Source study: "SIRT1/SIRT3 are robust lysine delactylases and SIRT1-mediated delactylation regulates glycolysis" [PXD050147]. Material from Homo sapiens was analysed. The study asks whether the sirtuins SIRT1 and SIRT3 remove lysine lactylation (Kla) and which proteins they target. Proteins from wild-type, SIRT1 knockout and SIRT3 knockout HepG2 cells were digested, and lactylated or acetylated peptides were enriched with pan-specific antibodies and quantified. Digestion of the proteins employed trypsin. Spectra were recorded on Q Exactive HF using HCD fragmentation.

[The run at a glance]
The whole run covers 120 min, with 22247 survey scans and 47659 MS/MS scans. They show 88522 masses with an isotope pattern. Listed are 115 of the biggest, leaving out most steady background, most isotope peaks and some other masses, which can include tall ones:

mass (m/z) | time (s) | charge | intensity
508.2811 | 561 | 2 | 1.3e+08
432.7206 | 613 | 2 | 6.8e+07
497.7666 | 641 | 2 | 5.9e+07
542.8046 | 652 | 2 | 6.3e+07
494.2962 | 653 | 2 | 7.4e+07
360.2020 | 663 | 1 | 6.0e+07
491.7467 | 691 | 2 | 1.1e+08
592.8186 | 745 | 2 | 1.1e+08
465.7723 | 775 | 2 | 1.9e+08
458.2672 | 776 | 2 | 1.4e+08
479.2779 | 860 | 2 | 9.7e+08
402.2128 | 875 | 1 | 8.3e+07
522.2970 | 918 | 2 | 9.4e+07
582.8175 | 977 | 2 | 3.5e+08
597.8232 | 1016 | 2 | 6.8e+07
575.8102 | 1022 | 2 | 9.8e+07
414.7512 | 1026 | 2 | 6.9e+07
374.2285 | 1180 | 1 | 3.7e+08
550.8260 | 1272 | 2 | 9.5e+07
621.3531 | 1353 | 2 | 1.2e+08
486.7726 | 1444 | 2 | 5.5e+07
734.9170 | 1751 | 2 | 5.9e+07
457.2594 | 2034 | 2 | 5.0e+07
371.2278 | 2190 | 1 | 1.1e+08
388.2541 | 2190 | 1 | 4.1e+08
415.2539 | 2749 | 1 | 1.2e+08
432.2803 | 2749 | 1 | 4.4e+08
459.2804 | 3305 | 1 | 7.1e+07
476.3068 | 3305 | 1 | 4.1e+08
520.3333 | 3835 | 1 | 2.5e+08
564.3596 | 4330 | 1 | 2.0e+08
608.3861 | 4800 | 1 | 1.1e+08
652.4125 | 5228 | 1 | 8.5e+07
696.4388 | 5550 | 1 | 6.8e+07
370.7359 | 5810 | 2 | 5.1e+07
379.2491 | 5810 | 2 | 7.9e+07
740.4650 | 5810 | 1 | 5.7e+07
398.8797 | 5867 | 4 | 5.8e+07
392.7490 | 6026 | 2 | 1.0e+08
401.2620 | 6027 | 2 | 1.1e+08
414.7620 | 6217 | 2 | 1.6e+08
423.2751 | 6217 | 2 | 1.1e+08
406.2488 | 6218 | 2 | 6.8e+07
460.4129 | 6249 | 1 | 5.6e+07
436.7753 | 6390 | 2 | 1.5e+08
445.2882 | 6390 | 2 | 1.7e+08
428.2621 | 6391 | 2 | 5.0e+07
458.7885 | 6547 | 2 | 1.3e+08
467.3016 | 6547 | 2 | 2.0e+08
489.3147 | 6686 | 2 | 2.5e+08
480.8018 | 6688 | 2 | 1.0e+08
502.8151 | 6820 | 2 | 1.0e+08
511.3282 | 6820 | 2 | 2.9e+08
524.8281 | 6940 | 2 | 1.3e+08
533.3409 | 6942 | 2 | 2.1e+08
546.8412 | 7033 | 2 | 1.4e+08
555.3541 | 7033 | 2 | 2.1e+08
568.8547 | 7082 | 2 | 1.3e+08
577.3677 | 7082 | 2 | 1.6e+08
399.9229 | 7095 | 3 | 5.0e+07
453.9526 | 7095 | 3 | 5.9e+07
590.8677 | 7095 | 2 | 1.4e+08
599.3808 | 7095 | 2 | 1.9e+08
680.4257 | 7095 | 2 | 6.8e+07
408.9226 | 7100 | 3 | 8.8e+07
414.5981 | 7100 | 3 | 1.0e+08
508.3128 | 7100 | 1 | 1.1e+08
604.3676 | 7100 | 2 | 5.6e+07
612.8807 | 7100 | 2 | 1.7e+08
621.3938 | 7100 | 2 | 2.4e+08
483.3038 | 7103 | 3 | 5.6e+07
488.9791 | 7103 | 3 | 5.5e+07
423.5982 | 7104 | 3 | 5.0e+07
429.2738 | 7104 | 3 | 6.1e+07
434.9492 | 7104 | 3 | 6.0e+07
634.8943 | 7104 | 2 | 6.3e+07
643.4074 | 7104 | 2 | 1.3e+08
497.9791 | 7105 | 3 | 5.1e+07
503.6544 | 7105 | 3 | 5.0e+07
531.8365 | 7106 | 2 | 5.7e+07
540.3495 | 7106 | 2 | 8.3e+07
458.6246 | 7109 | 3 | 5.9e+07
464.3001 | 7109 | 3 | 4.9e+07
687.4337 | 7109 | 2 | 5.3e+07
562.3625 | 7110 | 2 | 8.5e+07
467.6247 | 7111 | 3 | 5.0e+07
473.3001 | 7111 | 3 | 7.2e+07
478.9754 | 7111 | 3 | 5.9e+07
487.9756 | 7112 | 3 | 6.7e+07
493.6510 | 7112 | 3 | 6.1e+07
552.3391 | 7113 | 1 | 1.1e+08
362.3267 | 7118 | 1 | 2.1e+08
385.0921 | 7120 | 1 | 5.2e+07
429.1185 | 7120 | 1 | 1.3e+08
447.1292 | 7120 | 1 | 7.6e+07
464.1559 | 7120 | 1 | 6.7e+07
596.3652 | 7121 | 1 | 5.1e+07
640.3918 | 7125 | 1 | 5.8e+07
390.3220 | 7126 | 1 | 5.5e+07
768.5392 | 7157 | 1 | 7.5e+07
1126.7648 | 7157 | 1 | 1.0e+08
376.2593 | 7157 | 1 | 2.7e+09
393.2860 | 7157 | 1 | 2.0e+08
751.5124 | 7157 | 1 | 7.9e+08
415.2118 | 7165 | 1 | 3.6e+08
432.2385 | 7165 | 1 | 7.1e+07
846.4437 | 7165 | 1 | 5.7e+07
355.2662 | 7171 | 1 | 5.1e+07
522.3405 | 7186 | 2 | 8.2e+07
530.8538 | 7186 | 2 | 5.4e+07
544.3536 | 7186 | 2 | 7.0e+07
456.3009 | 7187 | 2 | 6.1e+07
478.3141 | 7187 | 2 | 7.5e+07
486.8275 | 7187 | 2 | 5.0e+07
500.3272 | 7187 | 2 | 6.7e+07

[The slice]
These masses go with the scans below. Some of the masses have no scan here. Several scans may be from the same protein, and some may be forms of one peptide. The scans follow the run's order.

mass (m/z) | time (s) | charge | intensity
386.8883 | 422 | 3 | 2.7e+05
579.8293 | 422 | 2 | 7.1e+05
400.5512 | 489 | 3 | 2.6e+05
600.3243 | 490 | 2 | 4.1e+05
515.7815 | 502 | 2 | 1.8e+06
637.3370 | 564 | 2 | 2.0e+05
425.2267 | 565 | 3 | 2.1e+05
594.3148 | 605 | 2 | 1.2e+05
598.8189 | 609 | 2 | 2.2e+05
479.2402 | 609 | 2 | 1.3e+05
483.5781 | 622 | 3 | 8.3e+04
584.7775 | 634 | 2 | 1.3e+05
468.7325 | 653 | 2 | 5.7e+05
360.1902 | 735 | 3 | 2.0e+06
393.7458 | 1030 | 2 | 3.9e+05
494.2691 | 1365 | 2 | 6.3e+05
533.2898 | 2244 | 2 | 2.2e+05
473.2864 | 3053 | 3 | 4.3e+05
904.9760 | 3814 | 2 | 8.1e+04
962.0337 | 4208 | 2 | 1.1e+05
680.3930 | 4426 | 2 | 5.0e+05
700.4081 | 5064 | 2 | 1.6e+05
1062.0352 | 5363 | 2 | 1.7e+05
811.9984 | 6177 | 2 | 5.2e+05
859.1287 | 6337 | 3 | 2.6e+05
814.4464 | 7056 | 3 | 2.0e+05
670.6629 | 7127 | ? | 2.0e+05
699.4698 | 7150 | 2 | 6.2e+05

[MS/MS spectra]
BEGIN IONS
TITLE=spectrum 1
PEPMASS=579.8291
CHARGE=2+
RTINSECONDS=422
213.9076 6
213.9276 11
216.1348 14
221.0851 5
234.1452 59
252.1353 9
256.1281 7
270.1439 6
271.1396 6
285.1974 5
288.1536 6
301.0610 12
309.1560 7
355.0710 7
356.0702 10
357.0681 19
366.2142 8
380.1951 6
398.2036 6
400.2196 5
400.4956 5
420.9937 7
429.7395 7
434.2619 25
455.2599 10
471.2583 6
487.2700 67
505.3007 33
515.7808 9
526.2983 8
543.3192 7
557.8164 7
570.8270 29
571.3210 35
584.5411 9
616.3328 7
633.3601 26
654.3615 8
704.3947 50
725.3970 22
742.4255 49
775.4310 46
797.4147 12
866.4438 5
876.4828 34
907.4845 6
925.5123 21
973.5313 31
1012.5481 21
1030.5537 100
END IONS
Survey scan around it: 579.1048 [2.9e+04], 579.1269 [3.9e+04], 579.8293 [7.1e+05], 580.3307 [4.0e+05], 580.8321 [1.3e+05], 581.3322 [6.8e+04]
Top candidate: KGPTAAQAK[Lactyl]SK (high)
From: Endothelial differentiation-related factor 1 (EDF1, O60869)
Ion assignments: y2-H2O = 216.1348, y2 = 234.1452, int. PTA-H2O = 252.1353, int. GPT = 256.1281, int. PTA = 270.1439, int. AAQ = 271.1396, int. K[Lactyl]S = 288.1536, b4-H2O = 366.2142, int. QAK[Lactyl] = 400.2196, y8-H2O++ = 429.7395, y3 = 434.2619, b5 = 455.2599, int. AQAK[Lactyl] = 471.2583, y9++ = 487.2700, y4 = 505.3007, y10++ = 515.7808, b6 = 526.2983, precursor-H2O++ = 570.8270, precursor-NH3++ = 571.3210, y5-NH3 = 616.3328, y5 = 633.3601, b7 = 654.3615, y6 = 704.3947, b8 = 725.3970, y7 = 775.4310, y8 = 876.4828, b9 = 925.5123, y9 = 973.5313, b10 = 1012.5481, y10 = 1030.5537

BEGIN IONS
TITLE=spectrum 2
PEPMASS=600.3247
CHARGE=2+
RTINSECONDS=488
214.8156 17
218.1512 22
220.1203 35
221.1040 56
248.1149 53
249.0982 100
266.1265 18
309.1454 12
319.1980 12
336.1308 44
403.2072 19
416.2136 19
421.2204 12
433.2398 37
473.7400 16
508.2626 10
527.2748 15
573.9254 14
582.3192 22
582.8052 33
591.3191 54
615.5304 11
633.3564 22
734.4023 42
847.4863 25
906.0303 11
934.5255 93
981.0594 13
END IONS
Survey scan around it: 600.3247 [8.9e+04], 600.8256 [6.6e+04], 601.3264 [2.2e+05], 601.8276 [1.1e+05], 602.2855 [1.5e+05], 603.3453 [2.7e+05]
Top candidate: QHSITK[Lactyl]NTAK (high)
From: Endothelial differentiation-related factor 1 (EDF1, O60869)
Ion assignments: y2 = 218.1512, b2-H2O = 248.1149, b2-NH3 = 249.0982, b2 = 266.1265, y3 = 319.1980, b3-NH3 = 336.1308, y4-NH3 = 416.2136, y4 = 433.2398, b9++ = 527.2748, precursor-H2O++ = 591.3191, y5 = 633.3564, y6 = 734.4023, y7 = 847.4863, y8 = 934.5255

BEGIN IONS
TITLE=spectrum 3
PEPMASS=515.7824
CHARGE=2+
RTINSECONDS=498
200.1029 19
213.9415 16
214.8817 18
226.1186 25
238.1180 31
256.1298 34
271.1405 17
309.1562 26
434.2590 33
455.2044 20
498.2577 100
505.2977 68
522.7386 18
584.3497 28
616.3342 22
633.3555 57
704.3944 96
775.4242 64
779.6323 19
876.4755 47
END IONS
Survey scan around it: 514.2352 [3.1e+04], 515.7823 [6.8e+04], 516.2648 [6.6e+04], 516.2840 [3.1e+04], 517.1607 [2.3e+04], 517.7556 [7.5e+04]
Compared with scan 1, the neutral mass is about 128.09 Da lighter. The peaks in common include that scan's y3, y4, y5, y6, y7 and y8.
Top candidate: GPTAAQAK[Lactyl]SK (high)
From: Endothelial differentiation-related factor 1 (EDF1, O60869)
Ion assignments: int. AQ = 200.1029, b3-H2O = 238.1180, b3 = 256.1298, int. AAQ = 271.1405, b4-H2O = 309.1562, y3 = 434.2590, y4 = 505.2977, y5-NH3 = 616.3342, y5 = 633.3555, y6 = 704.3944, y7 = 775.4242, y8 = 876.4755

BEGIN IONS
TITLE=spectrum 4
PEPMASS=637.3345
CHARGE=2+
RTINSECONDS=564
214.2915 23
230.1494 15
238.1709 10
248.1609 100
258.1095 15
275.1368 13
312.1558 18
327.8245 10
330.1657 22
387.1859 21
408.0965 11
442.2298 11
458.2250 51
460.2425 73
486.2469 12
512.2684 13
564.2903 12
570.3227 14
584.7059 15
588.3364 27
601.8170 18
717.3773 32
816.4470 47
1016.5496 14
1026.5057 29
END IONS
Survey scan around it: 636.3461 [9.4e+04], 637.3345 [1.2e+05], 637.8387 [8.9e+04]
Top candidate: AGEK[Lactyl]VEKPDTK (high)
From: Large ribosomal subunit protein eL6 (RPL6, Q02878)
Ion assignments: y2-H2O = 230.1494, y2 = 248.1609, b3 = 258.1095, int. EK[Lactyl]-H2O = 312.1558, int. EK[Lactyl] = 330.1657, int. GEK[Lactyl] = 387.1859, y4-H2O = 442.2298, b4 = 458.2250, y4 = 460.2425, y5-H2O = 570.3227, y5 = 588.3364, y10++ = 601.8170, y6 = 717.3773, y7 = 816.4470, b9 = 1026.5057

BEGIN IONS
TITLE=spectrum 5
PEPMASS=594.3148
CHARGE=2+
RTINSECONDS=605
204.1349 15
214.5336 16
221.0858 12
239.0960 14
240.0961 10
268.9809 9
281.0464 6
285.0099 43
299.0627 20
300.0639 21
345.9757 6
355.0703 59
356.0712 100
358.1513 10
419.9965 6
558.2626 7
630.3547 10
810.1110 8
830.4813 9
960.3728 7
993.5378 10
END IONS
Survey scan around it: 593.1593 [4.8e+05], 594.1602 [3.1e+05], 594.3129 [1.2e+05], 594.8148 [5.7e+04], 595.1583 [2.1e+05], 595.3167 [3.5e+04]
Top candidate: GHYK[Lactyl]GQQIGK (low)
From: Large ribosomal subunit protein uL24 (RPL26, P61254) (or a close relative), if the peptide is right
Ion assignments: y2 = 204.1349, b3 = 358.1513, b4 = 558.2626, y6 = 630.3547, y7 = 830.4813, y8 = 993.5378

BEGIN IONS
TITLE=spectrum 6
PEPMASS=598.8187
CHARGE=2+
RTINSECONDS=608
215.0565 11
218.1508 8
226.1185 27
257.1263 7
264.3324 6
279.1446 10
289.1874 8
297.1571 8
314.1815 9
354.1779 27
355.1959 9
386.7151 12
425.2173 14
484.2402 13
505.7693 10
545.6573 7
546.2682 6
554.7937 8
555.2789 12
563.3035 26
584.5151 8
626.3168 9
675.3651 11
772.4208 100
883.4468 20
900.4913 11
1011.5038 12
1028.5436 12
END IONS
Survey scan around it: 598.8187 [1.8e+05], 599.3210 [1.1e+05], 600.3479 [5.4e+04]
Top candidate: APQQPGK[Lactyl]EAAK (high)
From: Msx2-interacting protein (SPEN, Q96T58)
Ion assignments: y2 = 218.1508, int. PQ = 226.1185, int. QQ = 257.1263, b3-H2O = 279.1446, y3 = 289.1874, b3 = 297.1571, int. PQQ = 354.1779, y7++ = 386.7151, b4 = 425.2173, int. PGK[Lactyl]E = 484.2402, y9-H2O++ = 505.7693, y10-NH3++ = 554.7937, int. PGK[Lactyl]EA = 555.2789, y10++ = 563.3035, int. PGK[Lactyl]EAA = 626.3168, y6 = 675.3651, y7 = 772.4208, y8-NH3 = 883.4468, y8 = 900.4913, y9-NH3 = 1011.5038, y9 = 1028.5436

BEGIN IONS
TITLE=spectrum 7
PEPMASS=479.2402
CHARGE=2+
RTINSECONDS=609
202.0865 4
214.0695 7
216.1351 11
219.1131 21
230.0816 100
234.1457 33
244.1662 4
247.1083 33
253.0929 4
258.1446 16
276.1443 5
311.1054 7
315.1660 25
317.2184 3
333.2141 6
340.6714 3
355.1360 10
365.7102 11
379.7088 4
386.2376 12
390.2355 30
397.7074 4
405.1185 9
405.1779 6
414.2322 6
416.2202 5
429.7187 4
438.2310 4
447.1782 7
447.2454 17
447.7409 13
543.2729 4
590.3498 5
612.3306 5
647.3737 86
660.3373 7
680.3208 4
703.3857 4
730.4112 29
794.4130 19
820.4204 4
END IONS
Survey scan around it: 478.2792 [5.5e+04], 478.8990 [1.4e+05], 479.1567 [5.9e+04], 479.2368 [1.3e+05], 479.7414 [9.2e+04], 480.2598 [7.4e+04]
Top candidate: YM[Oxidation]GK[Lactyl]GVSK (high)
From: Alpha-enolase (ENO1, P06733)
Ion assignments: y2-H2O = 216.1351, y2 = 234.1457, b2-CH4SO = 247.1083, b2 = 311.1054, int. GK[Lactyl]G = 315.1660, y3 = 333.2141, y7-CH4SO++ = 365.7102, y4 = 390.2355, y7++ = 397.7074, int. M[Oxidation]GK[Lactyl] = 405.1779, int. GK[Lactyl]GV = 414.2322, y5 = 590.3498, y6 = 647.3737, b6-CH4SO = 660.3373, y7-CH4SO = 730.4112, y7 = 794.4130

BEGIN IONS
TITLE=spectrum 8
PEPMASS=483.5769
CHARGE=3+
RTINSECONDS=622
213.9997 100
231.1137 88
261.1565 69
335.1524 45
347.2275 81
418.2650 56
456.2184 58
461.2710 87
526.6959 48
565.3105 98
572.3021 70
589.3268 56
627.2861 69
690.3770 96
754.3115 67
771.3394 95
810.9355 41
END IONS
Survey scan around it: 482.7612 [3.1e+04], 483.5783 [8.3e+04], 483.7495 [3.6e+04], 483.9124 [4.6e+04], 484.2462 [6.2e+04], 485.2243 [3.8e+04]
Top candidate: RPSDGNSGLM[Oxidation]AK[Lactyl]K (high)
From: AT-rich interactive domain-containing protein 4A (ARID4A, P29374)
Ion assignments: y2 = 347.2275, y3 = 418.2650, b4 = 456.2184, y4 = 565.3105, b6 = 627.2861, b8-NH3 = 754.3115, b8 = 771.3394

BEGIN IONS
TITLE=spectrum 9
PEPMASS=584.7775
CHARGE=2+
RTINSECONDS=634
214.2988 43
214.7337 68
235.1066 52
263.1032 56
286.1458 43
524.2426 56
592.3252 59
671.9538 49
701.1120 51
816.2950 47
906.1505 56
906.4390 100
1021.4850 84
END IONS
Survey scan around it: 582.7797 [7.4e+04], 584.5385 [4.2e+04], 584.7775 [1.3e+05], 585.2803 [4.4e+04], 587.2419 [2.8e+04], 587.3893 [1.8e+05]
Top candidate: FDGQETK[Lactyl]GSK (very low)
From: 3'-5' exoribonuclease 1 (ERI1, Q8IV48), if the peptide is right
Ion assignments: a2 = 235.1066, b2 = 263.1032, y5 = 592.3252, y8 = 906.4390, y9 = 1021.4850

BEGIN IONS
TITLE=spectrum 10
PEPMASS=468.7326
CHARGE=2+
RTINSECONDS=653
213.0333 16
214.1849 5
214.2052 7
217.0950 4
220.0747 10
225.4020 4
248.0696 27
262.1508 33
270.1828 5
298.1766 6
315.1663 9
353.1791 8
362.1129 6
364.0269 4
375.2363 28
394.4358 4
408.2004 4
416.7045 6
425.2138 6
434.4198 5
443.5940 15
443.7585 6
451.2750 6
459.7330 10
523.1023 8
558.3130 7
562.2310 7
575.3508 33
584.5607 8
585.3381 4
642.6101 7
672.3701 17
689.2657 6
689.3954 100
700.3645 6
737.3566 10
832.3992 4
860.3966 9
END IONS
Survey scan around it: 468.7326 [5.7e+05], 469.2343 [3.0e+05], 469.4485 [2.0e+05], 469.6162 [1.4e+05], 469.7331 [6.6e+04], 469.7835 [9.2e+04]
Top candidate: SC[Carbamidomethyl]NK[Lactyl]LSR (high)
From: Msx2-interacting protein (SPEN, Q96T58)
Ion assignments: a2 = 220.0747, b2 = 248.0696, y2 = 262.1508, int. NK[Lactyl] = 315.1663, b3 = 362.1129, y3 = 375.2363, y6-NH3++ = 416.7045, y6++ = 425.2138, b4 = 562.2310, y4 = 575.3508, y5-NH3 = 672.3701, y5 = 689.3954, y6-NH3 = 832.3992

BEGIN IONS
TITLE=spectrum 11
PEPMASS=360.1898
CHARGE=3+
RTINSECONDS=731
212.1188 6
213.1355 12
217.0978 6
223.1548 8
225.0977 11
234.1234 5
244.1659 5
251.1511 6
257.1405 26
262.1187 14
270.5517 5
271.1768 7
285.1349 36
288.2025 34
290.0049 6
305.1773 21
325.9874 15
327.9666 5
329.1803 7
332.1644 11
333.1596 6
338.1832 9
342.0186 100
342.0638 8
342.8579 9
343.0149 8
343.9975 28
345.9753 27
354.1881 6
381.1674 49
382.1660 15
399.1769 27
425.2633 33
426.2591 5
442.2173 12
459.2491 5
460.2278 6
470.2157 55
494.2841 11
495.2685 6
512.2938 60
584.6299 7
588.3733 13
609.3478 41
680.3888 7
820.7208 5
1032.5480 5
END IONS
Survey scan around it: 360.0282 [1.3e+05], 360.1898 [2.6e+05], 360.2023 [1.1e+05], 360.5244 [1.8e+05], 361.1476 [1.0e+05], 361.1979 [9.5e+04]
Top candidate: HFNAPSHIR (very high)
From: Large ribosomal subunit protein uL24 (RPL26, P61254)
Ion assignments: y3++ = 213.1355, int. HI-CO = 223.1548, int. SH = 225.0977, int. FN-CO = 234.1234, int. HI = 251.1511, a2 = 257.1405, int. FN = 262.1187, y2-NH3 = 271.1768, b2 = 285.1349, y2 = 288.2025, y5++ = 305.1773, int. SHI = 338.1832, precursor-H2O+++ = 354.1881, b3-H2O = 381.1674, b3 = 399.1769, y3 = 425.2633, a4 = 442.2173, b4 = 470.2157, y4-H2O = 494.2841, y4-NH3 = 495.2685, y4 = 512.2938, y5 = 609.3478, y6 = 680.3888

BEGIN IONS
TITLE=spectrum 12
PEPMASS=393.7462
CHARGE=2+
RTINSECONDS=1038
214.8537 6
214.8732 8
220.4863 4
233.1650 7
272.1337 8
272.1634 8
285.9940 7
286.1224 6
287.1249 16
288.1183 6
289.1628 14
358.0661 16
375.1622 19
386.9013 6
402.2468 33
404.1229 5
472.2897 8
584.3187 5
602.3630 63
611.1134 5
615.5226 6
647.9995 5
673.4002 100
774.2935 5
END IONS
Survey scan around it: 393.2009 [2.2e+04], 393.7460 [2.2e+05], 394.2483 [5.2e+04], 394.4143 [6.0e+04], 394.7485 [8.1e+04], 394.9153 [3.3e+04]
Top candidate: LASILNR (low); else LASLLNR (low)
From: Coiled-coil domain-containing protein 40 (CCDC40, Q4G0X9) (or a close relative), if the peptide is right
Ion assignments, assuming the first: y2-NH3 = 272.1337, b3 = 272.1634, y2 = 289.1628, y3 = 402.2468, y5 = 602.3630, y6 = 673.4002

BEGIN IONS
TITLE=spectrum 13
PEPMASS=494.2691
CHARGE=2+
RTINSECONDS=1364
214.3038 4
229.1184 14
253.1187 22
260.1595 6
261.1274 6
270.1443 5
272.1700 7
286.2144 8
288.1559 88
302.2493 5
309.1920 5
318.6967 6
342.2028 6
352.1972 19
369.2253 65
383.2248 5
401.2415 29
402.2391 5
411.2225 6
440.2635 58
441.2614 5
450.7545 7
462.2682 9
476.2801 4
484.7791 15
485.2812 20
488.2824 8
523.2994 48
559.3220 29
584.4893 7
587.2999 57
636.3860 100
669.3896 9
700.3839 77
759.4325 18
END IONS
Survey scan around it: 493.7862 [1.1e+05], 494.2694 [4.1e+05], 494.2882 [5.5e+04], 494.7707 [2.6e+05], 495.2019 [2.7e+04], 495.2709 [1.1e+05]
Top candidate: SK[Lactyl]LM[Oxidation]APPR (high)
From: MYG1 exonuclease (MYG1, Q9HB07)
Ion assignments: a2 = 260.1595, int. LM[Oxidation] = 261.1274, b2-H2O = 270.1443, y2 = 272.1700, b2 = 288.1559, y3-NH3 = 352.1972, y3 = 369.2253, b3 = 401.2415, y4 = 440.2635, y7++ = 450.7545, precursor-CH4SO++ = 462.2682, y5-CH4SO = 523.2994, y5 = 587.2999, y6-CH4SO = 636.3860, y6 = 700.3839

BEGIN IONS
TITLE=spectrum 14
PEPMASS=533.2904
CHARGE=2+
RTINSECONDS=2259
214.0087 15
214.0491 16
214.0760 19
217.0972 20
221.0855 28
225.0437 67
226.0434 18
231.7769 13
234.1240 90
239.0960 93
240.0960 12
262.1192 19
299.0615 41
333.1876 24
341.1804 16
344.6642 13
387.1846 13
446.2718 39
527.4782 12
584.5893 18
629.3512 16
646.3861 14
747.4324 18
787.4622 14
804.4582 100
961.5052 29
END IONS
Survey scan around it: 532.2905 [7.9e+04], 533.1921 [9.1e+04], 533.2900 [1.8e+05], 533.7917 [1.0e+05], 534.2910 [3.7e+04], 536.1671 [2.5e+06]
Top candidate: NFGTK[Lactyl]ISAR (high)
From: ATP-dependent 6-phosphofructokinase, platelet type (PFKP, Q01813)
Ion assignments: a2 = 234.1240, b2 = 262.1192, y3 = 333.1876, y4 = 446.2718, y5 = 646.3861, y6 = 747.4324, y7 = 804.4582

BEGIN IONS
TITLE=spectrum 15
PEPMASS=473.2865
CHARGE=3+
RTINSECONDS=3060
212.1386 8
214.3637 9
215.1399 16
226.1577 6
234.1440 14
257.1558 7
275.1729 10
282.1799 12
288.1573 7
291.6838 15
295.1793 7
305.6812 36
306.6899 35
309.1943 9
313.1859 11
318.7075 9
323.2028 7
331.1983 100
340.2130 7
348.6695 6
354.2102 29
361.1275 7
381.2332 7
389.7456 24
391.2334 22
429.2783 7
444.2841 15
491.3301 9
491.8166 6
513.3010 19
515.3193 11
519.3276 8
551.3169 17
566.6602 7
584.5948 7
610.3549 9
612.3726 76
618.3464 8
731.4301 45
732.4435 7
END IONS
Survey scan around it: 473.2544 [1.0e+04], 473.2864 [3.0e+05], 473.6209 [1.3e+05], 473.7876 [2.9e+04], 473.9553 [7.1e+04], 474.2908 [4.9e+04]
Top candidate: SK[Lactyl]KPPPVPALPSK (moderate); else SKK[Lactyl]PPPVPALPSK (very low)
From: E3 ubiquitin/ISG15 ligase TRIM25 (TRIM25, Q14258)
Ion assignments, assuming the first: int. KP = 226.1577, y2 = 234.1440, b4++ = 257.1558, int. PAL = 282.1799, b2 = 288.1573, b5++ = 305.6812, y6++ = 306.6899, y3-H2O = 313.1859, y3 = 331.1983, b6++ = 354.2102, int. PPPV = 391.2334, y4 = 444.2841, b4 = 513.3010, y5 = 515.3193, b5 = 610.3549, y6 = 612.3726

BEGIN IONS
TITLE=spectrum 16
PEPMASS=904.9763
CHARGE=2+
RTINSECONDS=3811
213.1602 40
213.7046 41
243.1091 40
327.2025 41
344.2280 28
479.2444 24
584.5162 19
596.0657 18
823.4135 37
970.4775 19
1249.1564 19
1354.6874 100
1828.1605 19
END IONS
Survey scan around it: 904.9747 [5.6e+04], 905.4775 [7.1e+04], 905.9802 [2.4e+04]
Top candidate: IVNQPSSLFGSK[Lactyl]SASSK (low)
From: E3 ubiquitin-protein ligase HUWE1 (HUWE1, Q7Z6Z7), if the peptide is right
Ion assignments: b2 = 213.1602, int. NQ = 243.1091, b3 = 327.2025, y5 = 479.2444, y8 = 823.4135, y9 = 970.4775, y13 = 1354.6874

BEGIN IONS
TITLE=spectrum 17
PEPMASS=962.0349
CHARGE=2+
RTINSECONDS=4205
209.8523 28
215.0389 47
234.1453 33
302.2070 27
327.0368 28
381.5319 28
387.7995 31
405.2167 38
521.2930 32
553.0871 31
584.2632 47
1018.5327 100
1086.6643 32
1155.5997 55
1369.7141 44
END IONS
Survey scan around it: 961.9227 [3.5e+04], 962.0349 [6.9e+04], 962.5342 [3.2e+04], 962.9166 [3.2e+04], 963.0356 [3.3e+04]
Top candidate: ALGQAITLHPESAISK[Lactyl]SK (low)
From: Transcription cofactor vestigial-like protein 3 (VGLL3, A8MV65), if the peptide is right
Ion assignments: y2 = 234.1453, y4 = 521.2930, y9 = 1018.5327, y10 = 1155.5997, y12 = 1369.7141

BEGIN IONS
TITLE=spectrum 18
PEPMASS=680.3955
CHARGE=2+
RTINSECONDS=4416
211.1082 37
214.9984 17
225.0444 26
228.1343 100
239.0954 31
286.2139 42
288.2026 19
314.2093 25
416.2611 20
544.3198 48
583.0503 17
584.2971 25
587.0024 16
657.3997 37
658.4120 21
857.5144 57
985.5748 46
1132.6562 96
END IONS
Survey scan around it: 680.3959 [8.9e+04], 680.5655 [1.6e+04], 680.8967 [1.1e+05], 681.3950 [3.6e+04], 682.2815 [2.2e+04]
Top candidate: VQFQK[Lactyl]LQQLR (high)
From: CREB-regulated transcription coactivator 3 (CRTC3, Q6UUV7)
Ion assignments: b2-NH3 = 211.1082, b2 = 228.1343, int. K[Lactyl]L-CO = 286.2139, y2 = 288.2026, int. K[Lactyl]L = 314.2093, y3 = 416.2611, y4 = 544.3198, y5 = 657.3997, y6 = 857.5144, y7 = 985.5748, y8 = 1132.6562

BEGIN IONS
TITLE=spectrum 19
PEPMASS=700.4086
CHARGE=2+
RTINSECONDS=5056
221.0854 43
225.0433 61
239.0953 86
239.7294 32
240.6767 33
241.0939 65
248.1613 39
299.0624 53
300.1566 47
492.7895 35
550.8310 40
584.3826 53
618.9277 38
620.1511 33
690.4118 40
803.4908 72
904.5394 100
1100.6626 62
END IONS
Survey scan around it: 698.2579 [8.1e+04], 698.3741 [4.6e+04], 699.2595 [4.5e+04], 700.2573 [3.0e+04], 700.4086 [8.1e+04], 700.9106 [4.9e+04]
Top candidate: LADPVTLK[Lactyl]IETK (low)
From: Msx2-interacting protein (SPEN, Q96T58), if the peptide is right
Ion assignments: y2 = 248.1613, b3 = 300.1566, y9++ = 550.8310, y5 = 690.4118, y6 = 803.4908, y7 = 904.5394, y9 = 1100.6626

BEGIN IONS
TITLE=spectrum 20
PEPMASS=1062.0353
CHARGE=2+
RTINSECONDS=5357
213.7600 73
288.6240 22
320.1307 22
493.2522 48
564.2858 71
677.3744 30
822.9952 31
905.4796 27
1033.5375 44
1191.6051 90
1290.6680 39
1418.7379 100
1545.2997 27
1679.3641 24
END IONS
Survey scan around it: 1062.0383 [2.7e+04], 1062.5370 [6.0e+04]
Top candidate: SSGSGAGK[Lactyl]GAVSAEQVIAGFNR isolated at M+1 (low)
From: Prefoldin subunit 2 (PFDN2, Q9UHV9), if the peptide is right
Ion assignments: y4 = 493.2522, y5 = 564.2858, y6 = 677.3744, y9 = 1033.5375, y11 = 1191.6051, y12 = 1290.6680, y14 = 1418.7379

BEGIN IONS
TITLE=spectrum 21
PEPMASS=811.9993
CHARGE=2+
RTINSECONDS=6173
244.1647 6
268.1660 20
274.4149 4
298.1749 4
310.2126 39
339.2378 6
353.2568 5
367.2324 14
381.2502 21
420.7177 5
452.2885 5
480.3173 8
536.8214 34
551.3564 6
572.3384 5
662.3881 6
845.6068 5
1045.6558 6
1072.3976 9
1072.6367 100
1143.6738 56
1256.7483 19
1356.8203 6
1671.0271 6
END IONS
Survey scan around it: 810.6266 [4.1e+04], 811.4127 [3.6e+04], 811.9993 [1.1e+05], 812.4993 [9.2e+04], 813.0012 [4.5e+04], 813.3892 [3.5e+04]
Top candidate: VAPVIAPK[Lactyl]ITSVISR (low)
From: Msx2-interacting protein (SPEN, Q96T58), if the peptide is right
Ion assignments: b3 = 268.1660, int. PK[Lactyl] = 298.1749, int. PVI = 310.2126, a4 = 339.2378, b4 = 367.2324, int. APVI = 381.2502, b5 = 480.3173, y9++ = 536.8214, b6 = 551.3564, y10++ = 572.3384, y6 = 662.3881, y9 = 1072.6367, y10 = 1143.6738, y11 = 1256.7483

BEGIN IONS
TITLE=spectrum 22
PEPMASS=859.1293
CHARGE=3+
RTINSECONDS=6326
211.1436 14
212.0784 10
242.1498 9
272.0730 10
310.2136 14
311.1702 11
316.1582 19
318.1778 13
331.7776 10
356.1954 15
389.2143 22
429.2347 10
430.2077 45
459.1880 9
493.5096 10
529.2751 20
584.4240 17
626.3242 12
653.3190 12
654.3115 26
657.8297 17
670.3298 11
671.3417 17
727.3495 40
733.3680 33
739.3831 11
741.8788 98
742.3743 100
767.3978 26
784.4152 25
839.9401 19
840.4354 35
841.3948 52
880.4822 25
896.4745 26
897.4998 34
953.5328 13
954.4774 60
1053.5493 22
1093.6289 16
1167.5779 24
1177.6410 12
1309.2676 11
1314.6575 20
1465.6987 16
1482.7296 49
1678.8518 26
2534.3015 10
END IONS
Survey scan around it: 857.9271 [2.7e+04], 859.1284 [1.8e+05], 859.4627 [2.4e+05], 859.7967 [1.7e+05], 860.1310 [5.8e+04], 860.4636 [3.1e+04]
Top candidate: LAGNSEVILPVPAFNVINGGSHAGNK (very high)
From: Alpha-enolase (ENO1, P06733)
Ion assignments: int. LP = 211.1436, b3 = 242.1498, int. LPV = 310.2136, y3 = 318.1778, b4 = 356.1954, y4 = 389.2143, int. SEVI = 429.2347, int. PAFN = 430.2077, int. PAFNV = 529.2751, b7-H2O = 653.3190, b7-NH3 = 654.3115, y13++ = 657.8297, y7 = 670.3298, b7 = 671.3417, y8 = 727.3495, y15-NH3++ = 733.3680, y15++ = 741.8788, y15++ isotope = 742.3743, b8-NH3 = 767.3978, b8 = 784.4152, y17++ = 839.9401, y17++ isotope = 840.4354, y9 = 841.3948, b9-NH3 = 880.4822, y18++ = 896.4745, b9 = 897.4998, y10 = 954.4774, y11 = 1053.5493, b11 = 1093.6289, y12 = 1167.5779, y13 = 1314.6575, y15-NH3 = 1465.6987, y15 = 1482.7296, y17 = 1678.8518

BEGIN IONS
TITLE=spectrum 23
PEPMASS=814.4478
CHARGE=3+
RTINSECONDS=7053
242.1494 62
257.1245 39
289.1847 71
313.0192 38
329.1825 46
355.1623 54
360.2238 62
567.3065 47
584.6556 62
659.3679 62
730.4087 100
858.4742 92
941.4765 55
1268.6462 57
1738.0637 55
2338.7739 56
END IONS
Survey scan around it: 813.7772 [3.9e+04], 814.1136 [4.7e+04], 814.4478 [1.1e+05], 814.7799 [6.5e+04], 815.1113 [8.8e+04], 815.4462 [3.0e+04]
Top candidate: LPTFGAPEQLVDLK[Lactyl]QAGLEAAAK isolated at M+2 (low)
From: E3 ubiquitin/ISG15 ligase TRIM25 (TRIM25, Q14258), if the peptide is right
Ion assignments: int. QL = 242.1494, int. QAG = 257.1245, y3 = 289.1847, int. K[Lactyl]Q = 329.1825, int. PEQ = 355.1623, y4 = 360.2238, y7 = 659.3679, y8 = 730.4087, y9 = 858.4742, b9 = 941.4765, b12 = 1268.6462

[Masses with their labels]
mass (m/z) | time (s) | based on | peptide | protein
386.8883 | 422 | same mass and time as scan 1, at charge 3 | KGPTAAQAK[Lactyl]SK | EDF1
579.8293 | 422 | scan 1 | KGPTAAQAK[Lactyl]SK | EDF1
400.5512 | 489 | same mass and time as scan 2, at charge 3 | QHSITK[Lactyl]NTAK | EDF1
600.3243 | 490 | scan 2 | QHSITK[Lactyl]NTAK | EDF1
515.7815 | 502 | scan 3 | GPTAAQAK[Lactyl]SK | EDF1
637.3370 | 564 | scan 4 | AGEK[Lactyl]VEKPDTK | RPL6
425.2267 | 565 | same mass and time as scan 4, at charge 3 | AGEK[Lactyl]VEKPDTK | RPL6
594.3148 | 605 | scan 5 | GHYK[Lactyl]GQQIGK (only a guess) | RPL26 (or a close relative), if the peptide is right
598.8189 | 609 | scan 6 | APQQPGK[Lactyl]EAAK | SPEN
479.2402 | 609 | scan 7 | YM[Oxidation]GK[Lactyl]GVSK | ENO1
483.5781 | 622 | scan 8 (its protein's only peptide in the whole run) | RPSDGNSGLM[Oxidation]AK[Lactyl]K | ARID4A (rests on one peptide)
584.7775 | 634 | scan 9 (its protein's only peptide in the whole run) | FDGQETK[Lactyl]GSK (only a guess) | ERI1, if the peptide is right (rests on one peptide)
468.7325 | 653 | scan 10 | SC[Carbamidomethyl]NK[Lactyl]LSR | SPEN
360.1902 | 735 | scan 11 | HFNAPSHIR | RPL26
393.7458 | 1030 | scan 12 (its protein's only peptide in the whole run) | LASILNR (only a guess) | CCDC40 (or a close relative), if the peptide is right (rests on one peptide)
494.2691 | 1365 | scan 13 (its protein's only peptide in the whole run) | SK[Lactyl]LM[Oxidation]APPR | MYG1 (rests on one peptide)
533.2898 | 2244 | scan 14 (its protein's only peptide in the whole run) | NFGTK[Lactyl]ISAR | PFKP (rests on one peptide)
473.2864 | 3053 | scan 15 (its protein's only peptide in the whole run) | SK[Lactyl]KPPPVPALPSK (site uncertain) | TRIM25 (rests on one peptide)
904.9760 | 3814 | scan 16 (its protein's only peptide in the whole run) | IVNQPSSLFGSK[Lactyl]SASSK (only a guess) | HUWE1, if the peptide is right (rests on one peptide)
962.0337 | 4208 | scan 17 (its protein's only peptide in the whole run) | ALGQAITLHPESAISK[Lactyl]SK (only a guess) | VGLL3, if the peptide is right (rests on one peptide)
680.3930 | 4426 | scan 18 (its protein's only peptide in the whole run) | VQFQK[Lactyl]LQQLR | CRTC3 (rests on one peptide)
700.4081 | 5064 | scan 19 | LADPVTLK[Lactyl]IETK (only a guess) | SPEN, if the peptide is right
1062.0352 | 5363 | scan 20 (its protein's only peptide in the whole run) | SSGSGAGK[Lactyl]GAVSAEQVIAGFNR isolated at M+1 (only a guess) | PFDN2, if the peptide is right (rests on one peptide)
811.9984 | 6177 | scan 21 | VAPVIAPK[Lactyl]ITSVISR (only a guess) | SPEN, if the peptide is right
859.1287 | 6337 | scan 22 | LAGNSEVILPVPAFNVINGGSHAGNK | ENO1
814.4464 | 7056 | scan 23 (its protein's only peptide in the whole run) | LPTFGAPEQLVDLK[Lactyl]QAGLEAAAK isolated at M+2 (only a guess) | TRIM25, if the peptide is right (rests on one peptide)
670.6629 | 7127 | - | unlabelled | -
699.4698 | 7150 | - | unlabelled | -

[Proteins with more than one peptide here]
- Scans 1, 2 and 3: 3 peptides of Endothelial differentiation-related factor 1 (EDF1, O60869). These scans cover residues 15-25 and 51-60 of its 148 residues.
- Scans 6 and 10: 2 peptides of Msx2-interacting protein (SPEN, Q96T58). These scans cover residues 853-859 and 3225-3235 of its 3664 residues. Scans 19 and 21 may belong here too.
- Scans 7 and 22: 2 peptides of Alpha-enolase (ENO1, P06733). These scans cover residues 57-64 and 137-162 of its 434 residues.